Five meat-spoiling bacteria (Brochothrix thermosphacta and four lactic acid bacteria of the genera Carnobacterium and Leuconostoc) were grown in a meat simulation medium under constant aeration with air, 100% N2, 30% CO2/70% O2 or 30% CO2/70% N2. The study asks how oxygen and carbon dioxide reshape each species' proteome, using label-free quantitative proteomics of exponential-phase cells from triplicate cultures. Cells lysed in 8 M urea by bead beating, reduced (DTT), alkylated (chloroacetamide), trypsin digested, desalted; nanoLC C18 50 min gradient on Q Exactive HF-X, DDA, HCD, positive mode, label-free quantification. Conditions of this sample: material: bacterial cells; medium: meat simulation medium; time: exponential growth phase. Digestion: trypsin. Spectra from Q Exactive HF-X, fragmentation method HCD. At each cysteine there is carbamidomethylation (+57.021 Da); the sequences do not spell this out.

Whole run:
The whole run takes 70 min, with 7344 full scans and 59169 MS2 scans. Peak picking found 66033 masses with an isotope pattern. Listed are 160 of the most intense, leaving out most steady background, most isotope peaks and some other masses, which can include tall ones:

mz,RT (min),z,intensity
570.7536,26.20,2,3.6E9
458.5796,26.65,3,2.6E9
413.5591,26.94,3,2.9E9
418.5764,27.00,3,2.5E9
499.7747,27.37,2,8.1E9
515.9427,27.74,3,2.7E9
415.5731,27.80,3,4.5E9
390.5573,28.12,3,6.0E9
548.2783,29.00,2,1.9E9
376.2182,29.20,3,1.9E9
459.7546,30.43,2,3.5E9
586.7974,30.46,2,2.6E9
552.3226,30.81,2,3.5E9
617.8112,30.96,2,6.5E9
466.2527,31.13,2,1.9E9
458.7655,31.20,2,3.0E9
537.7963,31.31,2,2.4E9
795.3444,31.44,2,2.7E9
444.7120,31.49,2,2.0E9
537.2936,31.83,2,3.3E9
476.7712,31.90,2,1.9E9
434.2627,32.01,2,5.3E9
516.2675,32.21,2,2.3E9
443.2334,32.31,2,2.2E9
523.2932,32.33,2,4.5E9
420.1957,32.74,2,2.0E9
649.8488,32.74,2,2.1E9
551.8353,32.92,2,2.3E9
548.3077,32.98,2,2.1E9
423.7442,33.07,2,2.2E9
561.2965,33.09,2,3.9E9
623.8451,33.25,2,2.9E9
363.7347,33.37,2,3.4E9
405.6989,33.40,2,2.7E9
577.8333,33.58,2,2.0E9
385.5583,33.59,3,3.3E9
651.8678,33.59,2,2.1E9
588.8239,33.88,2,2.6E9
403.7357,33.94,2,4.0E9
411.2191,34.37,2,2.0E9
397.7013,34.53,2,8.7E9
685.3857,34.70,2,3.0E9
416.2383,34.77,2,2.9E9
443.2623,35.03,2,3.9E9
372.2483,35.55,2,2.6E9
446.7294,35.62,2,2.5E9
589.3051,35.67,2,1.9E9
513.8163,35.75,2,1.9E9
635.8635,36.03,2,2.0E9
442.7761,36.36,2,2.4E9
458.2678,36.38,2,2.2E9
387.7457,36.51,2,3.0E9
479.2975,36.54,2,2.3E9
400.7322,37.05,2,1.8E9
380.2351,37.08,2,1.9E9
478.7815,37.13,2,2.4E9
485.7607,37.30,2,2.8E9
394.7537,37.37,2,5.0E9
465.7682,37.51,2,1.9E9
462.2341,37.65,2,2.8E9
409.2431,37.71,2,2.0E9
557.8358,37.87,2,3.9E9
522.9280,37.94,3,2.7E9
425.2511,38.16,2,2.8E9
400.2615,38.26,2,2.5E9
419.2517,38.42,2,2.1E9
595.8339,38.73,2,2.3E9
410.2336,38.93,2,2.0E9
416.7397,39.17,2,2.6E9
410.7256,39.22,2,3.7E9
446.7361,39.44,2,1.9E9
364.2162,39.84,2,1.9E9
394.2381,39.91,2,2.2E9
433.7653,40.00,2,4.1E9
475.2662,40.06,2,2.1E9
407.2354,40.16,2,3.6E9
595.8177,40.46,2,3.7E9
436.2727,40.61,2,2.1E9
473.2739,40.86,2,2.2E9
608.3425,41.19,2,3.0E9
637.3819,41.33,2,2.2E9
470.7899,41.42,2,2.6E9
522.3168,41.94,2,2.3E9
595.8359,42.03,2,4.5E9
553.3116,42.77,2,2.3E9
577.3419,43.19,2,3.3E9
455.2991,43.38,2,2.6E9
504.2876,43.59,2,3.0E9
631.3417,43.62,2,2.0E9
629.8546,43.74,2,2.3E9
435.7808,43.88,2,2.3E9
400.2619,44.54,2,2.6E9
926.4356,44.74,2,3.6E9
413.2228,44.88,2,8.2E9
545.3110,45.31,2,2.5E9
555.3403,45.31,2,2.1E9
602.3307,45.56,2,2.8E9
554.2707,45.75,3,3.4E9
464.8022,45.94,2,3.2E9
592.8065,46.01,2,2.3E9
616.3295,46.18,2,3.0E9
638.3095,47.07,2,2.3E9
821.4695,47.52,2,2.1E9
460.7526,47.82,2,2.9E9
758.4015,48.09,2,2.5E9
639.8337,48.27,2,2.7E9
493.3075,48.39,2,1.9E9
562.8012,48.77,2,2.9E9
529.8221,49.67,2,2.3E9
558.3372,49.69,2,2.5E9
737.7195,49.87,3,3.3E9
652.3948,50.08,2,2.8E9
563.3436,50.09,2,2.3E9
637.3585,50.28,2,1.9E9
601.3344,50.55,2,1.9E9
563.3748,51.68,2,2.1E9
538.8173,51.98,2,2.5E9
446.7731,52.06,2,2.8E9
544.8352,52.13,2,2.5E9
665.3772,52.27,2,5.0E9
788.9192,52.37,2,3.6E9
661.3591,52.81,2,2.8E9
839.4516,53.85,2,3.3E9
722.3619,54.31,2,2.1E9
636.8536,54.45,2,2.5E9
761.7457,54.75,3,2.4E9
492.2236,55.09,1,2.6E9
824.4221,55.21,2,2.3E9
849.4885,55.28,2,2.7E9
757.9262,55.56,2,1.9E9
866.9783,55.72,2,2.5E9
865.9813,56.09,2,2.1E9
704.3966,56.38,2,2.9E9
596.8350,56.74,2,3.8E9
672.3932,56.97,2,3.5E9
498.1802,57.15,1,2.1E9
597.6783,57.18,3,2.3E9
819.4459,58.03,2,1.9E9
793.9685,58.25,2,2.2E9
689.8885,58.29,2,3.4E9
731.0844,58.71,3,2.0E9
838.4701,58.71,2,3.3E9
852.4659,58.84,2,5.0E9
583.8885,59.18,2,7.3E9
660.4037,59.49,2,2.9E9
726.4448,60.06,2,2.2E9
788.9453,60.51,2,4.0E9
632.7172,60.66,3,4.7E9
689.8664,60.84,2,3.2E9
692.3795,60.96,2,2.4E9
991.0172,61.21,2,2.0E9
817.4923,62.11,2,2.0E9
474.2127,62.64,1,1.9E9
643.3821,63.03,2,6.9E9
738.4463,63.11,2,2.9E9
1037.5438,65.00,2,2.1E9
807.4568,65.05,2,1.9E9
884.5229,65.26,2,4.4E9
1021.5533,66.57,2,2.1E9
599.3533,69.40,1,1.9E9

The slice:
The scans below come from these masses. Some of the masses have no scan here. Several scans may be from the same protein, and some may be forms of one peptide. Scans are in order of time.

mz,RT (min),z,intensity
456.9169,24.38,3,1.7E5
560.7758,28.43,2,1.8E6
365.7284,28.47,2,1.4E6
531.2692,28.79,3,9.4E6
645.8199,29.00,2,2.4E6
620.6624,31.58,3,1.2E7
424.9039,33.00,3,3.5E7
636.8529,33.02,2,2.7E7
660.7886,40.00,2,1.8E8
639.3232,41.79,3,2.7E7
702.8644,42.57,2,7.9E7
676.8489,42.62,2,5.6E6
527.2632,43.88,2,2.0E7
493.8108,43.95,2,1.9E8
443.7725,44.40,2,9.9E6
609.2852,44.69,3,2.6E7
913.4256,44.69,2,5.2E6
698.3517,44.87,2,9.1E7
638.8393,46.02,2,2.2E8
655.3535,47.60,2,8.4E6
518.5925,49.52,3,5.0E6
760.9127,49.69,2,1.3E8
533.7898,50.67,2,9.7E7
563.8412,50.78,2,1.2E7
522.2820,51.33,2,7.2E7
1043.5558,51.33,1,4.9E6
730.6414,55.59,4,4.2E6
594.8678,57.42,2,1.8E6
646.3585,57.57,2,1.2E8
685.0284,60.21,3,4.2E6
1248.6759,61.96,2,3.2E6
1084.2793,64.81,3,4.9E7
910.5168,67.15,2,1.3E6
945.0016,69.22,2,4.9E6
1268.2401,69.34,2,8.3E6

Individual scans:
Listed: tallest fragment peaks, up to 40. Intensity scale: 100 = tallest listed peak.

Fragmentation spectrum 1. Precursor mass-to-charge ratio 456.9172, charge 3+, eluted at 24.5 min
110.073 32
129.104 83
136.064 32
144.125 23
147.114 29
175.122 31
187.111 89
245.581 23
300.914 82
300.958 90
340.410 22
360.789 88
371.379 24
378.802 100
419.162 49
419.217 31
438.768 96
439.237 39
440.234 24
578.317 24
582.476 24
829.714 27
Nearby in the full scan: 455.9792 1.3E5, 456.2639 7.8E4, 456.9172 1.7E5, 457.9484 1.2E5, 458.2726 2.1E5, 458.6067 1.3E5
Peak assignments: no ion series assigned
Putative IDs: no reliable match

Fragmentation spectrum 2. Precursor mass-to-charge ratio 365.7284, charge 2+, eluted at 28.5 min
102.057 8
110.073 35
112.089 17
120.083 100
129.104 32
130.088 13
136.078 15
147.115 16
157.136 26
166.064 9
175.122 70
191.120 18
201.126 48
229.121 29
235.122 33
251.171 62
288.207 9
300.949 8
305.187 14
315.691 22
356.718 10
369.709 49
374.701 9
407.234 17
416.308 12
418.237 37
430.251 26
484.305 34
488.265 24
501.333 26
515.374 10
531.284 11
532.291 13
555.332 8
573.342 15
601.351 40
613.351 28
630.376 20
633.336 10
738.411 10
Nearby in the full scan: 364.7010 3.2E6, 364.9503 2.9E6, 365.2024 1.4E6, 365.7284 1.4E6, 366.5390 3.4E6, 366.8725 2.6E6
Peak assignments: no ion series assigned
Putative IDs: no peptide assigned

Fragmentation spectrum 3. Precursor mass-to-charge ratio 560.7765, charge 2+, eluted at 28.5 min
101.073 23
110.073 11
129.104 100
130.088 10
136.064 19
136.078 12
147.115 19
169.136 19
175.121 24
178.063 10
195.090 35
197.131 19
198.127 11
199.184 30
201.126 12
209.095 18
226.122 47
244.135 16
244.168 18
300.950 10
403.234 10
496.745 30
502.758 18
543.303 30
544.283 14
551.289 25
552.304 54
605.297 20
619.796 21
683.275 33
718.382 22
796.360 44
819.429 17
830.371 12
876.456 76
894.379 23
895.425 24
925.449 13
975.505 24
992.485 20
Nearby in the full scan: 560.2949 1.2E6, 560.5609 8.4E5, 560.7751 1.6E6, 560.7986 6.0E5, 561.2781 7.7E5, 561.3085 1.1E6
Peak assignments: no ion series assigned
Putative IDs: no confident match

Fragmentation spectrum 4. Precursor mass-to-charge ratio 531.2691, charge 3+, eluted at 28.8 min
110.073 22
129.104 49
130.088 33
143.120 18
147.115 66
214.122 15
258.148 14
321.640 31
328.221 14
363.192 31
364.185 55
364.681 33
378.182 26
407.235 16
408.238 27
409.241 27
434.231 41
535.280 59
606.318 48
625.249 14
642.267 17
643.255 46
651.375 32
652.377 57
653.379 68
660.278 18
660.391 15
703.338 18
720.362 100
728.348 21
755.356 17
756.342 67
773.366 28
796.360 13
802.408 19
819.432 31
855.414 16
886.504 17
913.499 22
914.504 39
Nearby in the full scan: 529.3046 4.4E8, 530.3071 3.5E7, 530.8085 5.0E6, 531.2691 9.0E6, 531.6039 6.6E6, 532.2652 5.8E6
Peak assignments: y(1) at 147.12 | y(3) at 363.19 | y(4) at 434.23 | y(5) at 535.28 | y(6) at 606.32 | y(7) at 720.36 | y(8) at 819.43 | b(6) at 660.28 | b(7) at 773.37 | y(1)-18 at 129.10 | y(1)-17 at 130.09 | y(2)-18 at 258.15 | y(7)-17 at 703.34 | y(8)-17 at 802.41 | y(9)-18 at 914.50 | b(6)-18 at 642.27 | b(6)-17 at 643.26 | b(6)-18^2+ at 321.64 | b(7)-18 at 755.36 | b(7)-17 at 756.34 | b(7)-18^2+ at 378.18 | b(8)-17 at 855.41 | VN internal at 214.12 | imm H at 110.07
Putative IDs:
#1 QYSHSGIVNATASEK - 99%
From: Alpha/beta hydrolase (CNY62_03750, A0A1D2JTM7)

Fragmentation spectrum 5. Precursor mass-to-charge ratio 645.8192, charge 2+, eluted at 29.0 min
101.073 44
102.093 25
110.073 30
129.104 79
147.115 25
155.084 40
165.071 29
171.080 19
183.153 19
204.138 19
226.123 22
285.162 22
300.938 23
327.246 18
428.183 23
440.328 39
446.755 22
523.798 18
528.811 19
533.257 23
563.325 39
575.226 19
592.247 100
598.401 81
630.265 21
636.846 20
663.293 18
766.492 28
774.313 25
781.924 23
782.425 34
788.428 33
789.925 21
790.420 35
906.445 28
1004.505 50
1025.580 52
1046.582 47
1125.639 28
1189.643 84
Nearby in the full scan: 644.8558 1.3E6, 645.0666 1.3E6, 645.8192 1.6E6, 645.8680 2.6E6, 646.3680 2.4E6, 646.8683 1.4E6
Peak assignments: y(1) at 147.12 | y(7) at 788.43 | y(9) at 1004.51 | b(8) at 774.31
Putative IDs:
#1 ASQSEGDVELQK - 45%
From: ATP-dependent Clp protease ATP-binding subunit ClpX (clpX, A0A1D2K6L5), if the peptide is right

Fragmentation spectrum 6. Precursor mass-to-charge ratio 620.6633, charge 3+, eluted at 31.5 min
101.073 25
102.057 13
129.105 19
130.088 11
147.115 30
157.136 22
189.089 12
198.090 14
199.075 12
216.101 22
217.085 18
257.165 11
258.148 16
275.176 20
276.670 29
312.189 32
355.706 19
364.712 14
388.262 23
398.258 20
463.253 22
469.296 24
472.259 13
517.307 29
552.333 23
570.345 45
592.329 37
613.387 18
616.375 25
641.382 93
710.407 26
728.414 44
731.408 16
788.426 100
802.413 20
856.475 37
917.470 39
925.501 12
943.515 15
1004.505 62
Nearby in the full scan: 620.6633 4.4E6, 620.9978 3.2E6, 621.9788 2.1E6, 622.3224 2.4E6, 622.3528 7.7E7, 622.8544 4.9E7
Peak assignments: y(1) at 147.12 | y(2) at 275.18 | y(3) at 388.26 | y(4) at 517.31 | y(5) at 616.38 | y(6) at 731.41 | y(7) at 788.43 | y(8) at 917.47 | y(9) at 1004.51 | b(3) at 398.26 | b(4) at 469.30 | b(5) at 570.35 | b(6) at 641.38 | b(7) at 728.41 | b(7)^2+ at 364.71 | b(8) at 856.48 | b(9) at 943.52 | b(9)^2+ at 472.26 | y(1)-18 at 129.11 | y(1)-17 at 130.09 | y(2)-18 at 257.17 | y(2)-17 at 258.15 | b(5)-18 at 552.33 | b(5)-18^2+ at 276.67 | b(6)-18^2+ at 312.19 | b(7)-18 at 710.41 | b(7)-18^2+ at 355.71 | b(9)-18 at 925.50 | b(9)-18^2+ at 463.25 | a(6) at 613.39 | SE-28 internal at 189.09 | SQ-18 internal at 198.09 | SE-18 internal at 199.08 | SQ internal at 216.10 | SE internal at 217.09 | imm Q at 101.07 | imm E at 102.06
Putative IDs:
#1 RIQATASQSEGDVELQK - 99%
From: ATP-dependent Clp protease ATP-binding subunit ClpX (clpX, A0A1D2K6L5)

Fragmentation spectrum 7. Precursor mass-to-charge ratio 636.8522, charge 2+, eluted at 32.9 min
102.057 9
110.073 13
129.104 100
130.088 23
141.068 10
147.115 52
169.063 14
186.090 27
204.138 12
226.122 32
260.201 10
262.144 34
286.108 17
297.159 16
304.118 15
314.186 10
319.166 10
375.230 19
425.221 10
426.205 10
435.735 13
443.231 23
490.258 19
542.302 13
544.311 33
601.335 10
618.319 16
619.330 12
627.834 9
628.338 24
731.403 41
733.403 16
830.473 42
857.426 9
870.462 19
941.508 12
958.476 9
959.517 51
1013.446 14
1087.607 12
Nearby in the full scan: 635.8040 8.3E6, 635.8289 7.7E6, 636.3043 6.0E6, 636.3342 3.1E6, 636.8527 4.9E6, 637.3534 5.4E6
Peak assignments: y(1) at 147.12 | y(2) at 262.14 | y(3) at 375.23 | y(4) at 490.26 | y(5) at 618.32 | y(6) at 731.40 | y(7) at 830.47 | y(8) at 959.52 | y(9) at 1087.61 | y(9)^2+ at 544.31 | y(10)^2+ at 601.34 | b(2) at 186.09 | b(3) at 314.19 | b(4) at 443.23 | b(5) at 542.30 | y(1)-18 at 129.10 | y(1)-17 at 130.09 | y(8)-18 at 941.51 | b(2)-17 at 169.06 | b(3)-17 at 297.16 | b(4)-18 at 425.22 | b(4)-17 at 426.21 | precursor-17^2+ at 628.34 | imm E at 102.06
Putative IDs:
#1 ANKEVLQDIDK - 99%
From: PTS beta-glucoside transporter subunit EIIBCA (CNY62_04810, A0A1D2LFM2)

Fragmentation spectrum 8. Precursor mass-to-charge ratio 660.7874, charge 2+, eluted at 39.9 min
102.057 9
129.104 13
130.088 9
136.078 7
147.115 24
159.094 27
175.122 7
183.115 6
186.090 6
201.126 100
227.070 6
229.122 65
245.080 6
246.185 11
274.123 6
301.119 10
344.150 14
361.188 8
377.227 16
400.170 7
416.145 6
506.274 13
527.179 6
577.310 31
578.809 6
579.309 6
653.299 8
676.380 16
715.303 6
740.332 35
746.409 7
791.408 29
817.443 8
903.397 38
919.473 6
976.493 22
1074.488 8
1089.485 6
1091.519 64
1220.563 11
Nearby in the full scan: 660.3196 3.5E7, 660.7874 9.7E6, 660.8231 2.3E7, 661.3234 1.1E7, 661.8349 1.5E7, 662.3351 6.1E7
Peak assignments: y(1) at 175.12 | y(3) at 361.19 | y(5) at 653.30 | y(6) at 740.33 | y(7) at 903.40 | y(8) at 1089.49 | b(4)-18 at 400.17 | imm E at 102.06 | imm Y at 136.08 | imm W at 159.09
Putative IDs:
#1 SGSWYSYEGER - 99%
From: Protein RecA (recA, A0A1D2LR48)
Further peaks fit a co-eluting peptide: VEDGQDVAEMVK, charge 2, m/z 660.32; its peaks: y(1) at 147.12 | b(2) at 229.12 | y(2) at 246.19 | b(3) at 344.15 | y(3) at 377.23 | y(4) at 506.27 | y(5) at 577.31 | y(6) at 676.38 | y(7) at 791.41 | y(8) at 919.47 | y(9) at 976.49 | y(10) at 1091.52 | y(11) at 1220.56

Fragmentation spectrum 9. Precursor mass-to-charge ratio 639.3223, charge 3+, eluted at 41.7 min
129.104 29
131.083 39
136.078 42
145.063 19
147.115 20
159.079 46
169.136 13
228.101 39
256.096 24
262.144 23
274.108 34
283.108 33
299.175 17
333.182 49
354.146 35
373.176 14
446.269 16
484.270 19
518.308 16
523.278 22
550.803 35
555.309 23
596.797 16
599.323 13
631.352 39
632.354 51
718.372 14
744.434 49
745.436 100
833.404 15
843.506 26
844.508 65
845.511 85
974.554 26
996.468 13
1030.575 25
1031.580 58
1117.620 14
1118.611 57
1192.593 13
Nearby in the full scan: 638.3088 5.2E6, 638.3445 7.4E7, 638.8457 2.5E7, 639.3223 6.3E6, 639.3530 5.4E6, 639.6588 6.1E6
Peak assignments: y(4) at 484.27 | y(5) at 555.31 | y(6) at 718.37 | y(7) at 833.40 | y(8) at 996.47 | y(10) at 1192.59 | y(10)^2+ at 596.80 | b(3) at 283.11 | b(4) at 354.15 | imm Y at 136.08
Putative IDs:
#1 (-17.03)-QGNAIEKPVYDYAAHTR - 99%
From: Uridine kinase (udk, A0A1D2KAC8)
Further peaks fit a co-eluting peptide: ASSGEVINAIADK, charge 2, m/z 637.84; its peaks: y(1) at 147.12 | b(2) at 159.08 | y(2) at 262.14 | y(3) at 333.18 | y(4) at 446.27 | y(6) at 631.35 | y(7) at 744.43 | y(8) at 843.51

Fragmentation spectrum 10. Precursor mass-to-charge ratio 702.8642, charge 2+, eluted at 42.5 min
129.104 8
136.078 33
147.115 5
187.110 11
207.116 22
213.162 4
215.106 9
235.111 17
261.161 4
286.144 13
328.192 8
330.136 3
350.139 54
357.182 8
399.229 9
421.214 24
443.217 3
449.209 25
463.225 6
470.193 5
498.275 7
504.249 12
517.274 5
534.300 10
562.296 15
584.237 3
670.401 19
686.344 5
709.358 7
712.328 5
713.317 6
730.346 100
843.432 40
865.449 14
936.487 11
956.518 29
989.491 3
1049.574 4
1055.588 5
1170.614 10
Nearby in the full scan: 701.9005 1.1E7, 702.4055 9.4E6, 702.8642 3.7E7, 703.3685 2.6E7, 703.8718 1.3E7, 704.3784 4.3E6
Peak assignments: y(1) at 147.12 | y(2) at 261.16 | y(5) at 504.25 | y(7) at 730.35 | y(8) at 843.43 | y(9) at 956.52 | y(10) at 1055.59 | y(11) at 1170.61 | b(2) at 235.11 | b(3) at 350.14 | b(4) at 449.21 | b(5) at 562.30 | y(1)-18 at 129.10 | y(7)-17 at 713.32 | a(2) at 207.12 | a(4) at 421.21 | a(5) at 534.30 | DV-28 internal at 187.11 | VI internal at 213.16 | DV internal at 215.11 | ADV internal at 286.14 | DVI internal at 328.19 | ADVI internal at 399.23 | PEGGE internal at 470.19 | PEGGEN internal at 584.24 | imm Y at 136.08
Putative IDs:
#1 YADVIIPEGGENK - 99%
From: Uridine kinase (udk, A0A1D2KAC8)

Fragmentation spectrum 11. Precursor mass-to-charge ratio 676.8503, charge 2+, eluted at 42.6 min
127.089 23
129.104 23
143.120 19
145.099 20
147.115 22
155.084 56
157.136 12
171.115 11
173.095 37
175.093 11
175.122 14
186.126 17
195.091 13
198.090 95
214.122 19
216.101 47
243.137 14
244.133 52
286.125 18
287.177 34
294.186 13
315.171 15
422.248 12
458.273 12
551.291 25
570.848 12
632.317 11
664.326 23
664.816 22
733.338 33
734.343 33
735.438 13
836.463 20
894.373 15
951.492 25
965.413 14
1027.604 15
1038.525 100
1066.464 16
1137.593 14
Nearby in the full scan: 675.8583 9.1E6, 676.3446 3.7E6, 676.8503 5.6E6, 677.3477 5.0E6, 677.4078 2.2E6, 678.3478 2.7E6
Peak assignments: y(1) at 147.12 | y(2) at 294.19 | y(3) at 422.25 | y(4) at 551.29 | y(7) at 836.46 | y(8) at 951.49 | y(9) at 1038.53 | y(10) at 1137.59 | b(3) at 216.10 | b(4) at 315.17 | y(1)-18 at 129.10 | b(3)-18 at 198.09 | a(4) at 287.18
Putative IDs:
#1 GSAVSDTAIEQFK - 99%
From: Tagatose 1,6-diphosphate aldolase (lacD, A0A1D2LMW7)

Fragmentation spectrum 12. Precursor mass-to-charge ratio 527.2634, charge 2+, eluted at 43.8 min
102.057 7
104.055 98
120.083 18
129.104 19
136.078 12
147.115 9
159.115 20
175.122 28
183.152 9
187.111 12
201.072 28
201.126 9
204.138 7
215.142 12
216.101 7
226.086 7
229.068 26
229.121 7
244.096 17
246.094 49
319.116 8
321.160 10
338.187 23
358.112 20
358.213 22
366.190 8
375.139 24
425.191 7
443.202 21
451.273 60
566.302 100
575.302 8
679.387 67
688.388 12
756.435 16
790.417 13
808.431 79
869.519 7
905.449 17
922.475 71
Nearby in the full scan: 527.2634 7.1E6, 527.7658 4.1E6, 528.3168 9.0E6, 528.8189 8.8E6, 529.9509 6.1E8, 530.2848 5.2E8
Peak assignments: y(1) at 175.12 | y(2) at 338.19 | y(3) at 451.27 | y(4) at 566.30 | y(5) at 679.39 | y(6) at 808.43 | y(7) at 922.48 | b(2) at 246.09 | b(3) at 375.14 | y(2)-17 at 321.16 | y(6)-18 at 790.42 | y(7)-17 at 905.45 | b(2)-17 at 229.07 | b(3)-17 at 358.11 | LD-28 internal at 201.13 | NE-28 internal at 216.10 | NE-18 internal at 226.09 | LD internal at 229.12 | NE internal at 244.10 | imm E at 102.06 | imm M at 104.06 | imm Y at 136.08
Putative IDs:
#1 MNELDLYR - 99%
From: MarR family transcriptional regulator (CNY62_07660, A0A1D2LNZ8)

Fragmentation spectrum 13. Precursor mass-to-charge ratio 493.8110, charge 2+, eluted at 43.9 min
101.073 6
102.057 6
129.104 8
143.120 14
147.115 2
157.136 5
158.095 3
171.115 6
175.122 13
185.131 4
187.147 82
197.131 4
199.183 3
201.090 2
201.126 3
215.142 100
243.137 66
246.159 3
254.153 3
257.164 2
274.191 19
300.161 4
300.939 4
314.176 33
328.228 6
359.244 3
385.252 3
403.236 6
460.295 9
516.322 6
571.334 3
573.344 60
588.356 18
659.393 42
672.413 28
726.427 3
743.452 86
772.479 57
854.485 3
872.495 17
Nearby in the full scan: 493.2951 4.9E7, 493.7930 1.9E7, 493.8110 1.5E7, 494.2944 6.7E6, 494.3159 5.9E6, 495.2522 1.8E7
Peak assignments: y(1) at 175.12 | y(2) at 246.16 | y(3) at 359.24 | y(4) at 460.30 | y(5) at 588.36 | y(6) at 659.39 | y(7) at 772.48 | b(2) at 215.14 | b(3) at 328.23 | y(1)-17 at 158.10 | y(5)-17 at 571.33 | b(2)-18 at 197.13 | a(2) at 187.15 | LA-28 internal at 157.14 | LA internal at 185.13 | imm Q at 101.07
Putative IDs:
#1 TLLAQTLAR - 99%
From: ATP-dependent Clp protease ATP-binding subunit ClpX (clpX, A0A1D2K6L5)
Further peaks fit a co-eluting peptide: LEAVGLEVR, charge 2, m/z 493.29; its peaks: b(2) at 243.14 | y(2) at 274.19 | b(3) at 314.18 | y(3) at 403.24 | y(4) at 516.32 | y(5) at 573.34 | y(6) at 672.41 | y(7) at 743.45 | y(8) at 872.50

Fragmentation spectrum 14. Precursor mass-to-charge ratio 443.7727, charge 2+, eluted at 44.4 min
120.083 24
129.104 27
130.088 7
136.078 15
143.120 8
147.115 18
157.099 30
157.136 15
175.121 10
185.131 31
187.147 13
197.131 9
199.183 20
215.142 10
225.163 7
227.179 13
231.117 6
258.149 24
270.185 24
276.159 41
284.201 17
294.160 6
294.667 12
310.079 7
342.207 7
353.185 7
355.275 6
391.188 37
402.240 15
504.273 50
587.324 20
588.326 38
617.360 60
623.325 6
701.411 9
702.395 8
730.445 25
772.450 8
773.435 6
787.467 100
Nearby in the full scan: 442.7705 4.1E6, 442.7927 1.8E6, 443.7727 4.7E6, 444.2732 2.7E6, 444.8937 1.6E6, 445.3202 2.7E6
Peak assignments: y(1) at 147.12 | y(2) at 276.16 | y(3) at 391.19 | y(4) at 504.27 | y(5) at 617.36 | y(6) at 730.45 | y(7) at 787.47 | b(2) at 157.10 | b(3) at 270.19 | y(1)-17 at 130.09 | y(2)-18 at 258.15 | a(2) at 129.10 | LL-28 internal at 199.18 | LL internal at 227.18 | GLL internal at 284.20 | LID internal at 342.21
Putative IDs:
#1 VGLLIDEK - 99%
From: Pyridoxal phosphate-dependent aminotransferase (CNY62_01705, A0A1D2LZ97)

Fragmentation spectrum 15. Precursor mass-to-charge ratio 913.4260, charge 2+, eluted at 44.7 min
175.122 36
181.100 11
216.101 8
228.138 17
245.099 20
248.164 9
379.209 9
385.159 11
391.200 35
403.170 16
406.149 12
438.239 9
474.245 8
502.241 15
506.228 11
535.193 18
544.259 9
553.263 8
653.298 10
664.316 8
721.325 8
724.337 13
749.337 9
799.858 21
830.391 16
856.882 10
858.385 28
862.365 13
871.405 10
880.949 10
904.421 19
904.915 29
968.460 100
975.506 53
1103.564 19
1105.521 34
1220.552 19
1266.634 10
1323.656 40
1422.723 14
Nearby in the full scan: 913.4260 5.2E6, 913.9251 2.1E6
Peak assignments: y(1) at 175.12 | y(3) at 391.20 | y(4) at 506.23 | y(5) at 653.30 | y(6) at 724.34 | y(7) at 871.41 | y(8) at 968.46 | y(9) at 1105.52 | y(9)^2+ at 553.26 | y(10) at 1220.55 | y(12)^2+ at 749.34 | y(13)^2+ at 799.86 | y(14)^2+ at 856.88 | b(2) at 228.14 | b(6) at 721.33 | b(7) at 858.39 | y(9)-18^2+ at 544.26 | a(7) at 830.39 | precursor-18^2+ at 904.42 | precursor-17^2+ at 904.92 | NT internal at 216.10
Putative IDs:
#1 LNTNYDHPFAFDTDR - 99%
From: Uridine kinase (udk, A0A1D2KAC8)
Further peaks fit a co-eluting peptide: M(+15.99)PSAVGYQPTLATEMGR, charge 2, m/z 912.95; its peaks: b(2) at 245.10 | b(4) at 403.17 | b(5) at 502.24 | y(6) at 664.32 | y(9) at 975.51 | y(10) at 1103.56 | y(11) at 1266.63 | y(12) at 1323.66 | y(13) at 1422.72

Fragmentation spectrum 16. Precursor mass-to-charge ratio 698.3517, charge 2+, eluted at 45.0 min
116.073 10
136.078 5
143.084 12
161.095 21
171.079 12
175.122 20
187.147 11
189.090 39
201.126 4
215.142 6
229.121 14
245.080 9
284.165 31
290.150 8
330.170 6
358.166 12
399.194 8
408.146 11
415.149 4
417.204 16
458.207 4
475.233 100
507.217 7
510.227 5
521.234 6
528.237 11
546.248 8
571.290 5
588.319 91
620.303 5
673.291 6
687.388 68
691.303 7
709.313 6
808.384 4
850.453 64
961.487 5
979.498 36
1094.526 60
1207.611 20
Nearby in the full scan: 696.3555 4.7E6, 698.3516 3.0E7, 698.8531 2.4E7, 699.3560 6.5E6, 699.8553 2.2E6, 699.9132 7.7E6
Peak assignments: y(1) at 175.12 | y(2) at 290.15 | y(4) at 475.23 | y(5) at 588.32 | y(6) at 687.39 | y(7) at 850.45 | y(8) at 979.50 | y(9) at 1094.53 | y(10) at 1207.61 | b(2) at 189.09 | b(4) at 417.20 | b(5) at 546.25 | b(6) at 709.31 | b(7) at 808.38 | y(4)-17 at 458.21 | y(5)-17 at 571.29 | y(8)-18 at 961.49 | b(2)-18 at 171.08 | b(3)-18 at 284.17 | b(4)-18 at 399.19 | b(5)-18 at 528.24 | b(6)-18 at 691.30 | a(2) at 161.10 | TL-28 internal at 187.15 | LD-28 internal at 201.13 | TL internal at 215.14 | LD internal at 229.12 | DE internal at 245.08 | TLD internal at 330.17 | LDE internal at 358.17 | DEY internal at 408.15 | DEYV internal at 507.22 | LDEY internal at 521.23 | imm Y at 136.08
Putative IDs:
#1 STLDEYVIGQDR - 99%
From: ATP-dependent Clp protease ATP-binding subunit ClpX (clpX, A0A1D2K6L5)

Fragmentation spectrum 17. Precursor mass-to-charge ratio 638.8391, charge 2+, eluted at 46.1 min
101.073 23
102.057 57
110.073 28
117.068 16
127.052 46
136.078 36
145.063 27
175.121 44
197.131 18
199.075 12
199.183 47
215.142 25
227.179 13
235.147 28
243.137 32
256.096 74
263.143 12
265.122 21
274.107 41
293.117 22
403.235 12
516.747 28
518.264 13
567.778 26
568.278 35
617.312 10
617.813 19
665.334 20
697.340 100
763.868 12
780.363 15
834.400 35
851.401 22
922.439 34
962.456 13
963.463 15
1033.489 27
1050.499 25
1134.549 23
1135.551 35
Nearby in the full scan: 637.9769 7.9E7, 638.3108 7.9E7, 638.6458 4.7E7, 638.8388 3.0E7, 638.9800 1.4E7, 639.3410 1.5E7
Peak assignments: y(1) at 175.12 | y(3) at 403.24 | y(4) at 518.26 | y(5) at 665.33 | y(6) at 780.36 | y(7) at 851.40 | y(8) at 922.44 | y(9) at 1050.50 | b(2) at 227.18 | y(9)-18^2+ at 516.75 | a(2) at 199.18 | imm Q at 101.07 | imm E at 102.06
Putative IDs:
#1 LIQAADFDVER - 99%
From: ATP-dependent Clp protease ATP-binding subunit ClpX (clpX, A0A1D2K6L5)
Further peaks fit a co-eluting peptide: GSELEYVTAQHPFYDR, charge 3, m/z 637.98; its peaks: b(2) at 145.06 | b(3) at 274.11 | y(5) at 697.34 | y(6) at 834.40 | y(7) at 962.46 | y(9) at 1134.55

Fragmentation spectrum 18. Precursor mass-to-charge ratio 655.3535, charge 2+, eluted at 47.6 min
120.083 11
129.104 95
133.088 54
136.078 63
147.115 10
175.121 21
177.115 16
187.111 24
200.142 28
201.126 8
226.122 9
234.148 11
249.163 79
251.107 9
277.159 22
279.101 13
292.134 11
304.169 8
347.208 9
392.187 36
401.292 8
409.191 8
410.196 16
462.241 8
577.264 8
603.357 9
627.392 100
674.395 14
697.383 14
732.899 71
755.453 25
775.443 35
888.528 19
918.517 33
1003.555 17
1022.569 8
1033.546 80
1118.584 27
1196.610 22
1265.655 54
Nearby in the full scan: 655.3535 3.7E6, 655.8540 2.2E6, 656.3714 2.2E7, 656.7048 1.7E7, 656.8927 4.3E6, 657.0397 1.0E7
Peak assignments: y(1) at 175.12 | y(3) at 401.29 | y(5) at 627.39 | y(6) at 755.45 | y(7) at 918.52 | y(8) at 1033.55 | y(9) at 1196.61 | b(2) at 277.16 | b(3) at 392.19 | a(2) at 249.16 | QP internal at 226.12 | YD-28 internal at 251.11 | YD internal at 279.10 | YQ internal at 292.13 | imm Y at 136.08
Putative IDs:
#1 IYDYQPEILR - 99%
From: Alpha/beta hydrolase (CNY62_03750, A0A1D2JTM7)

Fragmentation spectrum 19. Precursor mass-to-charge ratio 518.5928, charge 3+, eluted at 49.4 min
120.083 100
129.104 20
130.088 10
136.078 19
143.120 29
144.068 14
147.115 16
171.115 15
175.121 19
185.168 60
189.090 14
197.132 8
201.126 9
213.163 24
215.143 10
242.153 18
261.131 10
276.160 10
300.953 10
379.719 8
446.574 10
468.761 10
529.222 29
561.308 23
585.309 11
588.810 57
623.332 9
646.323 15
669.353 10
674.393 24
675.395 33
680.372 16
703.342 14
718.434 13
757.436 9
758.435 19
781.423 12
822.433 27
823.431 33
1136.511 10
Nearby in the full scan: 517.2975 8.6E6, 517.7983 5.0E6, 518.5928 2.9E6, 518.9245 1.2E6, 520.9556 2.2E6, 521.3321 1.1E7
Peak assignments: y(1) at 147.12 | y(6) at 680.37 | y(7) at 781.42 | b(5) at 529.22 | y(1)-18 at 129.10 | y(1)-17 at 130.09 | imm F at 120.08 | imm Y at 136.08
Putative IDs:
#1 NHGYGPFTGLDTFK - 90%
From: Pyridoxal phosphate-dependent aminotransferase (CNY62_01705, A0A1D2LZ97)

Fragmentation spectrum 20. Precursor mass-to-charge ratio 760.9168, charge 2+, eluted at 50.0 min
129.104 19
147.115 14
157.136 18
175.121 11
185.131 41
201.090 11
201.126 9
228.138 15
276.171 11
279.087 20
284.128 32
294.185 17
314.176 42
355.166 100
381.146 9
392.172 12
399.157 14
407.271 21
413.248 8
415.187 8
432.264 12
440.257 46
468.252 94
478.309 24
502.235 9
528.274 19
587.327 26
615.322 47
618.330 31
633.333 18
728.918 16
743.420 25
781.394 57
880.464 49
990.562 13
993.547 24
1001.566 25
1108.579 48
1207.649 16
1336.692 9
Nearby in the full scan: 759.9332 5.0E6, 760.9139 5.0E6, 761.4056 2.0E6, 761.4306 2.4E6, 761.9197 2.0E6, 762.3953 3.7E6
Peak assignments: y(1) at 175.12 | y(4) at 432.26 | y(6) at 618.33 | y(7) at 781.39 | y(8) at 880.46 | y(9) at 993.55 | y(10) at 1108.58 | y(11) at 1207.65 | y(12) at 1336.69 | b(2) at 185.13 | b(3) at 314.18 | b(4) at 413.25 | b(5) at 528.27 | a(2) at 157.14 | AEVD internal at 415.19
Putative IDs:
#1 IAEVDIVYGEGISR - 90%
From: Protein RecA (recA, A0A1D2LR48)

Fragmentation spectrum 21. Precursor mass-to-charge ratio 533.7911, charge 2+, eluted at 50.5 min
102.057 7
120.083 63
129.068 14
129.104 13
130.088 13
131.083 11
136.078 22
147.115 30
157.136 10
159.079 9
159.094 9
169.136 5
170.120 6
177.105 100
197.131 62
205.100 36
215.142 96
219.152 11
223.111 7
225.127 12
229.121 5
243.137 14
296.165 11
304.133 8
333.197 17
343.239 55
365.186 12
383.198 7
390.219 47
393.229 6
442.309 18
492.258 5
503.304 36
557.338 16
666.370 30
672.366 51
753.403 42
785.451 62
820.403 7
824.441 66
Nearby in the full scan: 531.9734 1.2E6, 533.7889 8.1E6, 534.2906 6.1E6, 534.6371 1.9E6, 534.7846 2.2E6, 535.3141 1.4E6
Peak assignments: y(1) at 147.12 | y(2) at 333.20 | y(3) at 390.22 | y(4) at 503.30 | y(5) at 666.37 | y(6) at 753.40 | y(7) at 824.44 | b(2) at 243.14 | y(1)-18 at 129.10 | y(1)-17 at 130.09 | b(2)-18 at 225.13 | b(3)-18 at 296.17 | b(4)-18 at 383.20 | a(1) at 102.06 | a(2) at 215.14 | AS-28 internal at 131.08 | AS internal at 159.08 | imm Y at 136.08 | imm W at 159.09
Putative IDs:
#1 EIASYLGWK - 99%
From: MarR family transcriptional regulator (CNY62_07660, A0A1D2LNZ8)

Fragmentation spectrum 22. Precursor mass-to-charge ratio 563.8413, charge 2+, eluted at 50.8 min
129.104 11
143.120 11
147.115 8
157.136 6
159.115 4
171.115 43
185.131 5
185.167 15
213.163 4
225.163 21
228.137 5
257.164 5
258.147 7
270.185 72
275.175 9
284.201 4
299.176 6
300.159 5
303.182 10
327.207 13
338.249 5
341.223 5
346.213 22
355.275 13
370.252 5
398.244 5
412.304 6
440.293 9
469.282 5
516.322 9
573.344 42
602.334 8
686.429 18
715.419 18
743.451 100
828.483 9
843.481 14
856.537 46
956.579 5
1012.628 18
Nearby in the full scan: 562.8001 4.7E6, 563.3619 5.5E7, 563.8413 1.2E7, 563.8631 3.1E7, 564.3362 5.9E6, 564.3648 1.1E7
Peak assignments: y(2) at 303.18 | y(5) at 602.33 | y(6) at 715.42 | y(8) at 843.48 | b(2) at 171.12 | b(3) at 284.20 | b(4) at 341.22 | a(2) at 143.12
Putative IDs:
#1 GIIGALAIDQR - 99%
From: Tagatose 1,6-diphosphate aldolase (lacD, A0A1D2LMW7)
Further peaks fit a co-eluting peptide: IGVIGLGGIAQK, charge 2, m/z 563.36; its peaks: y(1) at 147.12 | b(3) at 270.19 | y(2) at 275.18 | y(3) at 346.21 | b(5) at 440.29 | y(5) at 516.32 | y(6) at 573.34 | y(7) at 686.43 | y(8) at 743.45 | y(9) at 856.54 | y(11) at 1012.63

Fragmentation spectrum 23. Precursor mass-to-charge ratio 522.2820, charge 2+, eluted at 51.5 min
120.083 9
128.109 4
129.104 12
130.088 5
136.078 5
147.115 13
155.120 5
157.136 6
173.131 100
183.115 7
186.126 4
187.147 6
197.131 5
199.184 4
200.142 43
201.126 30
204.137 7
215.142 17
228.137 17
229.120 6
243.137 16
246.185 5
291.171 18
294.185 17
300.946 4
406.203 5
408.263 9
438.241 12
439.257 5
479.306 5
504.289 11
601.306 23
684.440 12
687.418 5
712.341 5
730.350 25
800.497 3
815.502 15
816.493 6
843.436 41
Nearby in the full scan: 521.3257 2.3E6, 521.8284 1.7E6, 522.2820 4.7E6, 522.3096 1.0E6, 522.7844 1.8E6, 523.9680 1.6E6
Peak assignments: y(1) at 147.12 | y(2) at 204.14 | y(3) at 291.17 | y(4) at 438.24 | y(5) at 601.31 | y(6) at 730.35 | y(7) at 843.44 | b(2) at 201.13 | y(1)-18 at 129.10 | y(1)-17 at 130.09 | y(2)-18 at 186.13 | y(6)-18 at 712.34 | b(2)-18 at 183.12 | a(2) at 173.13 | IE-28 internal at 215.14 | IE internal at 243.14 | IEY internal at 406.20 | imm F at 120.08 | imm Y at 136.08
Putative IDs:
#1 SIIEYFSGK - 99%
From: Uridine kinase (udk, A0A1D2KAC8)

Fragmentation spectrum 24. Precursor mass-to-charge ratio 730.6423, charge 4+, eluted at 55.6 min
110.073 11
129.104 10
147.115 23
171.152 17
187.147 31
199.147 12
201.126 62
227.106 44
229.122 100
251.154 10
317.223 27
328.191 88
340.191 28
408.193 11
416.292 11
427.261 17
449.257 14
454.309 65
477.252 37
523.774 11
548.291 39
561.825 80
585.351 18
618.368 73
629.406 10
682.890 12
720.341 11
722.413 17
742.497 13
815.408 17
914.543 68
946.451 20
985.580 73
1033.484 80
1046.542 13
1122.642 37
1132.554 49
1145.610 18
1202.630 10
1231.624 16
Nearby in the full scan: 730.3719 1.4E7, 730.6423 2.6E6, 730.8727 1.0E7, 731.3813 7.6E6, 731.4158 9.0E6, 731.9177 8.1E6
Peak assignments: no ion series assigned
Putative IDs: unidentified

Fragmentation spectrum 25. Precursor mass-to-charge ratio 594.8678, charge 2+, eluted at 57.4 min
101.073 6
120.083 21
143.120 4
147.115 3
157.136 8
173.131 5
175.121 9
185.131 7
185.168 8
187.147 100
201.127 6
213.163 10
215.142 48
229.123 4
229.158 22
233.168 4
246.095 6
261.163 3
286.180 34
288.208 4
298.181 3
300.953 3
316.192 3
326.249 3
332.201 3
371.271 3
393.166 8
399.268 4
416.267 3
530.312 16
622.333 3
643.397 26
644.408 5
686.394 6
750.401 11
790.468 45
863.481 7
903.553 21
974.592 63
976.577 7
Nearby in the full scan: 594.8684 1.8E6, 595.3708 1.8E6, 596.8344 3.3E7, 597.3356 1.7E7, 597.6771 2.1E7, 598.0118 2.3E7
Peak assignments: y(1) at 175.12 | y(2) at 288.21 | y(3) at 416.27 | y(4) at 530.31 | y(5) at 643.40 | y(6) at 790.47 | y(7) at 903.55 | y(8) at 974.59 | b(2) at 215.14 | b(3) at 286.18 | b(4) at 399.27 | a(2) at 187.15 | a(4) at 371.27 | IA-28 internal at 157.14 | IA internal at 185.13 | LF-28 internal at 233.17 | LF internal at 261.16 | ALF internal at 332.20 | imm Q at 101.07 | imm F at 120.08
Putative IDs:
#1 TIALFINQIR - 85%
#2 TIAIFINQIR - 15%
From: Protein RecA (recA, A0A1D2LR48)

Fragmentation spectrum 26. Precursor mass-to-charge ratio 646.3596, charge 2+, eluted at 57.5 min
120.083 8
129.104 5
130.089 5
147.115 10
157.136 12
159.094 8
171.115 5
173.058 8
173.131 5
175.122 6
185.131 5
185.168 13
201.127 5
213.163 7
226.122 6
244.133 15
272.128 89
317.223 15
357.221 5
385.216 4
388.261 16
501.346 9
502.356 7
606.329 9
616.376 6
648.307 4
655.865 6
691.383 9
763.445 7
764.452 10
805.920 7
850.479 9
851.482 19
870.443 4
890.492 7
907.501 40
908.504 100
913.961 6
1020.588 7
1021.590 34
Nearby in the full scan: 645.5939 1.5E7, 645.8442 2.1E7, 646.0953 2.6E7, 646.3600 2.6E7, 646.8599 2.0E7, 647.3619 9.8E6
Peak assignments: y(1) at 147.12 | y(3) at 317.22 | y(4) at 388.26 | y(5) at 501.35 | y(6) at 616.38 | y(7) at 763.45 | y(8) at 850.48 | y(9) at 907.50 | y(10) at 1020.59 | b(2) at 173.06 | b(3) at 272.13 | b(4) at 385.22 | y(1)-18 at 129.10 | y(1)-17 at 130.09 | a(3) at 244.13 | a(4) at 357.22 | IA-28 internal at 157.14 | LG internal at 171.12 | IA internal at 185.13 | VL-28 internal at 185.17 | VL internal at 213.16 | imm F at 120.08
Putative IDs:
#1 GDVLGSFDIAGIK - 99%
From: PTS beta-glucoside transporter subunit EIIBCA (CNY62_04810, A0A1D2LFM2)

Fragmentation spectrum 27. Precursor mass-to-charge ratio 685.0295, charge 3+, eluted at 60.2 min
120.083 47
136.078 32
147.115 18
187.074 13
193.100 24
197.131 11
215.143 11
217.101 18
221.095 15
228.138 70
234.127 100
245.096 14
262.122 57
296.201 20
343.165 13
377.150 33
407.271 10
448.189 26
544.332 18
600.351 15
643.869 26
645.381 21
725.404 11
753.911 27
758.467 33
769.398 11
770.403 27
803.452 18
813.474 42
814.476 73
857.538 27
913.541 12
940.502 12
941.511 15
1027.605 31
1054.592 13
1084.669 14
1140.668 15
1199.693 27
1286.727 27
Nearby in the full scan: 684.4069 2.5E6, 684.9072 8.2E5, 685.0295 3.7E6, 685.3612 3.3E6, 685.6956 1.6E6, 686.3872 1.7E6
Peak assignments: y(1) at 147.12 | y(3) at 407.27 | y(4) at 544.33 | y(5) at 645.38 | y(6) at 758.47 | y(7) at 857.54 | y(10) at 1084.67 | y(11) at 1199.69 | y(11)^2+ at 600.35 | y(12) at 1286.73 | y(12)^2+ at 643.87 | y(13)^2+ at 725.40 | y(14)^2+ at 753.91 | y(15)^2+ at 803.45 | b(2) at 262.12 | b(3) at 377.15 | b(4) at 448.19 | b(2)-17 at 245.10 | a(2) at 234.13 | DA internal at 187.07 | GY-28 internal at 193.10 | LT-18 internal at 197.13 | LT internal at 215.14 | GY internal at 221.10 | AVG internal at 228.14 | DAVG internal at 343.17 | imm F at 120.08 | imm Y at 136.08
Putative IDs:
#1 NFDAVGYSN(+0.98)GGLVLTHFLK - 99%
From: Alpha/beta hydrolase (CNY62_03750, A0A1D2JTM7)

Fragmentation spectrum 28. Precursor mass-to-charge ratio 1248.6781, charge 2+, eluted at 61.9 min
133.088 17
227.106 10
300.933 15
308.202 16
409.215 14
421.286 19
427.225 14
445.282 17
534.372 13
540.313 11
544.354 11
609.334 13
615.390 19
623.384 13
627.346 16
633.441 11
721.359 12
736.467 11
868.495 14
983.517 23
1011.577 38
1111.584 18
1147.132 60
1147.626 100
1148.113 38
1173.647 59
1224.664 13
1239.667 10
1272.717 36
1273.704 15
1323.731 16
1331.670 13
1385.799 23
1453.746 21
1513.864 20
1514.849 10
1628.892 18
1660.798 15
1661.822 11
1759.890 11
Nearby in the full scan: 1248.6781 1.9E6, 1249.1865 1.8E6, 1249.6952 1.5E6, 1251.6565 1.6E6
Peak assignments: y(7) at 721.36 | y(13) at 1331.67 | y(17) at 1660.80 | y(18) at 1759.89 | y(23)^2+ at 1147.13 | b(6) at 623.38 | b(7) at 736.47 | precursor-17^2+ at 1239.67 | PPL internal at 308.20 | PPLI internal at 421.29 | PPLII internal at 534.37 | PPLIIV internal at 633.44 | y(23)^2+ M+1 at 1147.63
Putative IDs:
#1 TTPPLIIVSGGQGPDELVAEATAMK at M+1 - 60%
From: DUF218 domain-containing protein (CNY62_04020, A0A1D2LUT9), if the peptide is right

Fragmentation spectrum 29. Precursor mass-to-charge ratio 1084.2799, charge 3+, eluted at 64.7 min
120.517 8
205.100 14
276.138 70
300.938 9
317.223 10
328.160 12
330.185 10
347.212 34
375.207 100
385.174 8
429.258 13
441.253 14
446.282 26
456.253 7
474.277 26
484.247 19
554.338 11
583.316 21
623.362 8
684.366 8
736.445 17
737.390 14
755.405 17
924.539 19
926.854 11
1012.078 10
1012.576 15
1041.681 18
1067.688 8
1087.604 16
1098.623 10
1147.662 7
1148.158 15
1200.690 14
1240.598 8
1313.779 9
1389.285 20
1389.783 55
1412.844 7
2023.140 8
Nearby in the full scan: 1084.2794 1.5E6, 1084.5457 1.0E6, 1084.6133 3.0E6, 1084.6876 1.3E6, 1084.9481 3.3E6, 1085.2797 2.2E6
Peak assignments: y(3) at 317.22 | y(9) at 924.54 | y(10) at 1087.60 | y(11) at 1200.69 | y(12) at 1313.78 | y(13) at 1412.84 | y(19) at 2023.14 | y(19)^2+ at 1012.08 | y(22)^2+ at 1147.66 | y(27)^2+ at 1389.29 | b(2) at 205.10 | b(3) at 276.14 | b(4) at 375.21 | b(5) at 474.28 | a(4) at 347.21 | a(5) at 446.28 | PTEG internal at 385.17 | PTEGV internal at 484.25 | PTEGVV internal at 583.32 | y(19)^2+ M+1 at 1012.58 | y(22)^2+ M+1 at 1148.16 | y(27)^2+ M+1 at 1389.78
Putative IDs:
#1 GFAVVPTEGVVTAPVDGEIVILYGTQHAIGIK - 90%
From: PTS beta-glucoside transporter subunit EIIBCA (CNY62_04810, A0A1D2LFM2)

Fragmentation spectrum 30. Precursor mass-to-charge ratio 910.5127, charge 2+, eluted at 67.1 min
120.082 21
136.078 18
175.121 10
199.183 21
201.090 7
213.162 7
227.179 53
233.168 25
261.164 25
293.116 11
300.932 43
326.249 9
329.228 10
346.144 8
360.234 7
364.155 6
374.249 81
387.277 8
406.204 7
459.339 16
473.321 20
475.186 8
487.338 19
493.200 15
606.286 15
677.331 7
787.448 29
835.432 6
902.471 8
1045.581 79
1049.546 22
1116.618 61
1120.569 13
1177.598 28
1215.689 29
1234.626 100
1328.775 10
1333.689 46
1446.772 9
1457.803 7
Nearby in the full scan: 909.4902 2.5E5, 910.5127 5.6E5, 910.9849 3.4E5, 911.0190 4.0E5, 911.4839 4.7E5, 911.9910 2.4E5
Peak assignments: y(1) at 175.12 | y(3) at 387.28 | y(7) at 787.45 | y(8) at 902.47 | y(9) at 1049.55 | y(10) at 1120.57 | y(11) at 1177.60 | y(12) at 1234.63 | y(13) at 1333.69 | y(14) at 1446.77 | b(2) at 227.18 | b(3) at 374.25 | b(4) at 487.34 | a(2) at 199.18 | a(4) at 459.34 | IV internal at 213.16 | LF-28 internal at 233.17 | LF internal at 261.16 | FIV internal at 360.23 | LFIV internal at 473.32 | imm F at 120.08
Putative IDs:
#1 ILFIVGGAFDGVEDIVR - 99%
From: ATP-dependent Clp protease ATP-binding subunit ClpX (clpX, A0A1D2K6L5)
Further peaks fit a co-eluting peptide: EAYELVAPIFEEIAAR, charge 2, m/z 910.99; its peaks: b(2) at 201.09 | b(3) at 364.16 | b(4) at 493.20 | b(5) at 606.29 | y(9) at 1045.58 | y(10) at 1116.62 | y(11) at 1215.69 | y(12) at 1328.78

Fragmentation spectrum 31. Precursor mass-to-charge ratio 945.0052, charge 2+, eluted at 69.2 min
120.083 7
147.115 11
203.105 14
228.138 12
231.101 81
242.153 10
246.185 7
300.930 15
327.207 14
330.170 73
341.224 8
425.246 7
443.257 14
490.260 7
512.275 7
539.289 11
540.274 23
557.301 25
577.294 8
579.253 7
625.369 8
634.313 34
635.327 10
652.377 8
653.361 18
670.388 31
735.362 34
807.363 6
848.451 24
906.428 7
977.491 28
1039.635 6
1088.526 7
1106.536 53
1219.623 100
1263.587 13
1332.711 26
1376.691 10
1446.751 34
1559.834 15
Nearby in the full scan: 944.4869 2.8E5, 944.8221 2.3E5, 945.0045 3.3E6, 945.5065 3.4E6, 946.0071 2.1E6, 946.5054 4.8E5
Peak assignments: y(1) at 147.12 | y(2) at 246.19 | y(4) at 490.26 | y(5) at 577.29 | y(6) at 634.31 | y(7) at 735.36 | y(8) at 848.45 | y(9) at 977.49 | y(10) at 1106.54 | y(11) at 1219.62 | y(12) at 1332.71 | y(13) at 1446.75 | y(14) at 1559.83 | b(2) at 231.10 | b(3) at 330.17 | b(4) at 443.26 | b(5) at 557.30 | b(6) at 670.39 | y(10)-18 at 1088.53 | b(4)-18 at 425.25 | b(5)-18 at 539.29 | b(5)-17 at 540.27 | b(6)-18 at 652.38 | b(6)-17 at 653.36 | a(2) at 203.11 | LN internal at 228.14 | VLN internal at 327.21 | LNI internal at 341.22
Putative IDs:
#1 TEVLNILEELTGSDEVK - 99%
From: D-alanyl carrier protein (dltC, A0A1D2LEP9)

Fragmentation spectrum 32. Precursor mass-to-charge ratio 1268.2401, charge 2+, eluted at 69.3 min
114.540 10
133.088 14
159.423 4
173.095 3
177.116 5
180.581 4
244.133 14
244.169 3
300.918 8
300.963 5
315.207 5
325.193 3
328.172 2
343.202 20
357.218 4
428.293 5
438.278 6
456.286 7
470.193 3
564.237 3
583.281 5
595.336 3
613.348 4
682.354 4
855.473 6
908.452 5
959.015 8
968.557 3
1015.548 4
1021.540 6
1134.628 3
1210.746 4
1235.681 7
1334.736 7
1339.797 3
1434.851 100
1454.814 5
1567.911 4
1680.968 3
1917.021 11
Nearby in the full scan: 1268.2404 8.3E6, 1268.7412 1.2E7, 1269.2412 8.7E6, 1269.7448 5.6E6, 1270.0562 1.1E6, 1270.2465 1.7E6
Peak assignments: y(2) at 244.17 | y(11) at 1210.75 | y(12) at 1339.80 | y(13) at 1454.81 | y(14) at 1567.91 | y(15) at 1680.97 | b(6) at 613.35 | b(8) at 855.47 | b(9) at 968.56 | b(6)-18 at 595.34
Putative IDs:
#1 LPVMATLELLDEPTLISILTQPK - 90%
From: ATP-dependent Clp protease ATP-binding subunit ClpX (clpX, A0A1D2K6L5)

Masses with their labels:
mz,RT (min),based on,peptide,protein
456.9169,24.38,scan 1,not assigned,-
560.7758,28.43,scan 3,not assigned,-
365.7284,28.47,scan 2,not assigned,-
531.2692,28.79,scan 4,QYSHSGIVNATASEK,Alpha/beta hydrolase (A0A1D2JTM7)
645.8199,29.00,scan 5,ASQSEGDVELQK (only a guess),"clpX, if the peptide is right"
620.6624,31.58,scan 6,RIQATASQSEGDVELQK,clpX
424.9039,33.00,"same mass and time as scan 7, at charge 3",ANKEVLQDIDK,PTS beta-glucoside transporter subunit EIIBCA (A0A1D2LFM2)
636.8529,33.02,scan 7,ANKEVLQDIDK,PTS beta-glucoside transporter subunit EIIBCA (A0A1D2LFM2)
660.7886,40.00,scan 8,SGSWYSYEGER,recA
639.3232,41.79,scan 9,(-17.03)-QGNAIEKPVYDYAAHTR,udk
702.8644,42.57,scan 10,YADVIIPEGGENK,udk
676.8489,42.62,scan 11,GSAVSDTAIEQFK,lacD
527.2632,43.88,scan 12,MNELDLYR,MarR family transcriptional regulator (A0A1D2LNZ8)
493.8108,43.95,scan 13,TLLAQTLAR,clpX
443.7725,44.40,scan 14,VGLLIDEK,Pyridoxal phosphate-dependent aminotransferase (A0A1D2LZ97)
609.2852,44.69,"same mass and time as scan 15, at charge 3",LNTNYDHPFAFDTDR,udk
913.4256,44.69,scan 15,LNTNYDHPFAFDTDR,udk
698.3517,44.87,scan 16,STLDEYVIGQDR,clpX
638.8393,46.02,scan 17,LIQAADFDVER,clpX
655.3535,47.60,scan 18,IYDYQPEILR,Alpha/beta hydrolase (A0A1D2JTM7)
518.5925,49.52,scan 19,NHGYGPFTGLDTFK,Pyridoxal phosphate-dependent aminotransferase (A0A1D2LZ97)
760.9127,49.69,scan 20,IAEVDIVYGEGISR,recA
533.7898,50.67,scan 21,EIASYLGWK,MarR family transcriptional regulator (A0A1D2LNZ8)
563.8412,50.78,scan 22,GIIGALAIDQR,lacD
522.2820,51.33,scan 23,SIIEYFSGK,udk
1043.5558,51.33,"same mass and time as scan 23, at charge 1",SIIEYFSGK,udk
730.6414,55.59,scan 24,not assigned,-
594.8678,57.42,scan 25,TIALFINQIR,recA
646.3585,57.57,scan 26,GDVLGSFDIAGIK,PTS beta-glucoside transporter subunit EIIBCA (A0A1D2LFM2)
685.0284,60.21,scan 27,NFDAVGYSN(+0.98)GGLVLTHFLK,Alpha/beta hydrolase (A0A1D2JTM7)
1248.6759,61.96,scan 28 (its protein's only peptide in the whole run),TTPPLIIVSGGQGPDELVAEATAMK at M+1 (uncertain),"DUF218 domain-containing protein (A0A1D2LUT9), if the peptide is right (rests on one peptide)"
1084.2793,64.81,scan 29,GFAVVPTEGVVTAPVDGEIVILYGTQHAIGIK,PTS beta-glucoside transporter subunit EIIBCA (A0A1D2LFM2)
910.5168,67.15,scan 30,ILFIVGGAFDGVEDIVR,clpX
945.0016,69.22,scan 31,TEVLNILEELTGSDEVK,dltC
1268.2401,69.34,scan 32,LPVMATLELLDEPTLISILTQPK,clpX

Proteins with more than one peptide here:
- Scans 4, 18 and 27: 3 peptides of Alpha/beta hydrolase (CNY62_03750, A0A1D2JTM7). These scans cover residues 65-74, 133-151 and 256-270 of its 279 residues.
- Scans 6, 13, 16, 17, 30 and 32: 6 peptides of ATP-dependent Clp protease ATP-binding subunit ClpX (clpX, A0A1D2K6L5). These scans cover residues 69-80, 95-111, 125-133, 164-174, 242-258 and 303-325 of its 417 residues. Scan 5 may belong here too.
- Scans 7, 26 and 29: 3 peptides of PTS beta-glucoside transporter subunit EIIBCA (CNY62_04810, A0A1D2LFM2). These scans cover residues 42-52, 503-534 and 570-582 of its 622 residues.
- Scans 8, 20 and 25: 3 peptides of Protein RecA (recA, A0A1D2LR48). These scans cover residues 185-194, 255-268 and 285-295 of its 350 residues.
- Scans 9, 10, 15 and 23: 4 peptides of Uridine kinase (udk, A0A1D2KAC8). These scans cover residues 24-32, 55-69, 79-95 and 179-191 of its 209 residues.
- Scans 11 and 22: 2 peptides of Tagatose 1,6-diphosphate aldolase (lacD, A0A1D2LMW7). These scans cover residues 17-27 and 37-49 of its 319 residues.
- Scans 12 and 21: 2 peptides of MarR family transcriptional regulator (CNY62_07660, A0A1D2LNZ8). These scans cover residues 1-8 and 36-44 of its 86 residues.
- Scans 14 and 19: 2 peptides of Pyridoxal phosphate-dependent aminotransferase (CNY62_01705, A0A1D2LZ97). These scans cover residues 61-74 and 365-372 of its 388 residues.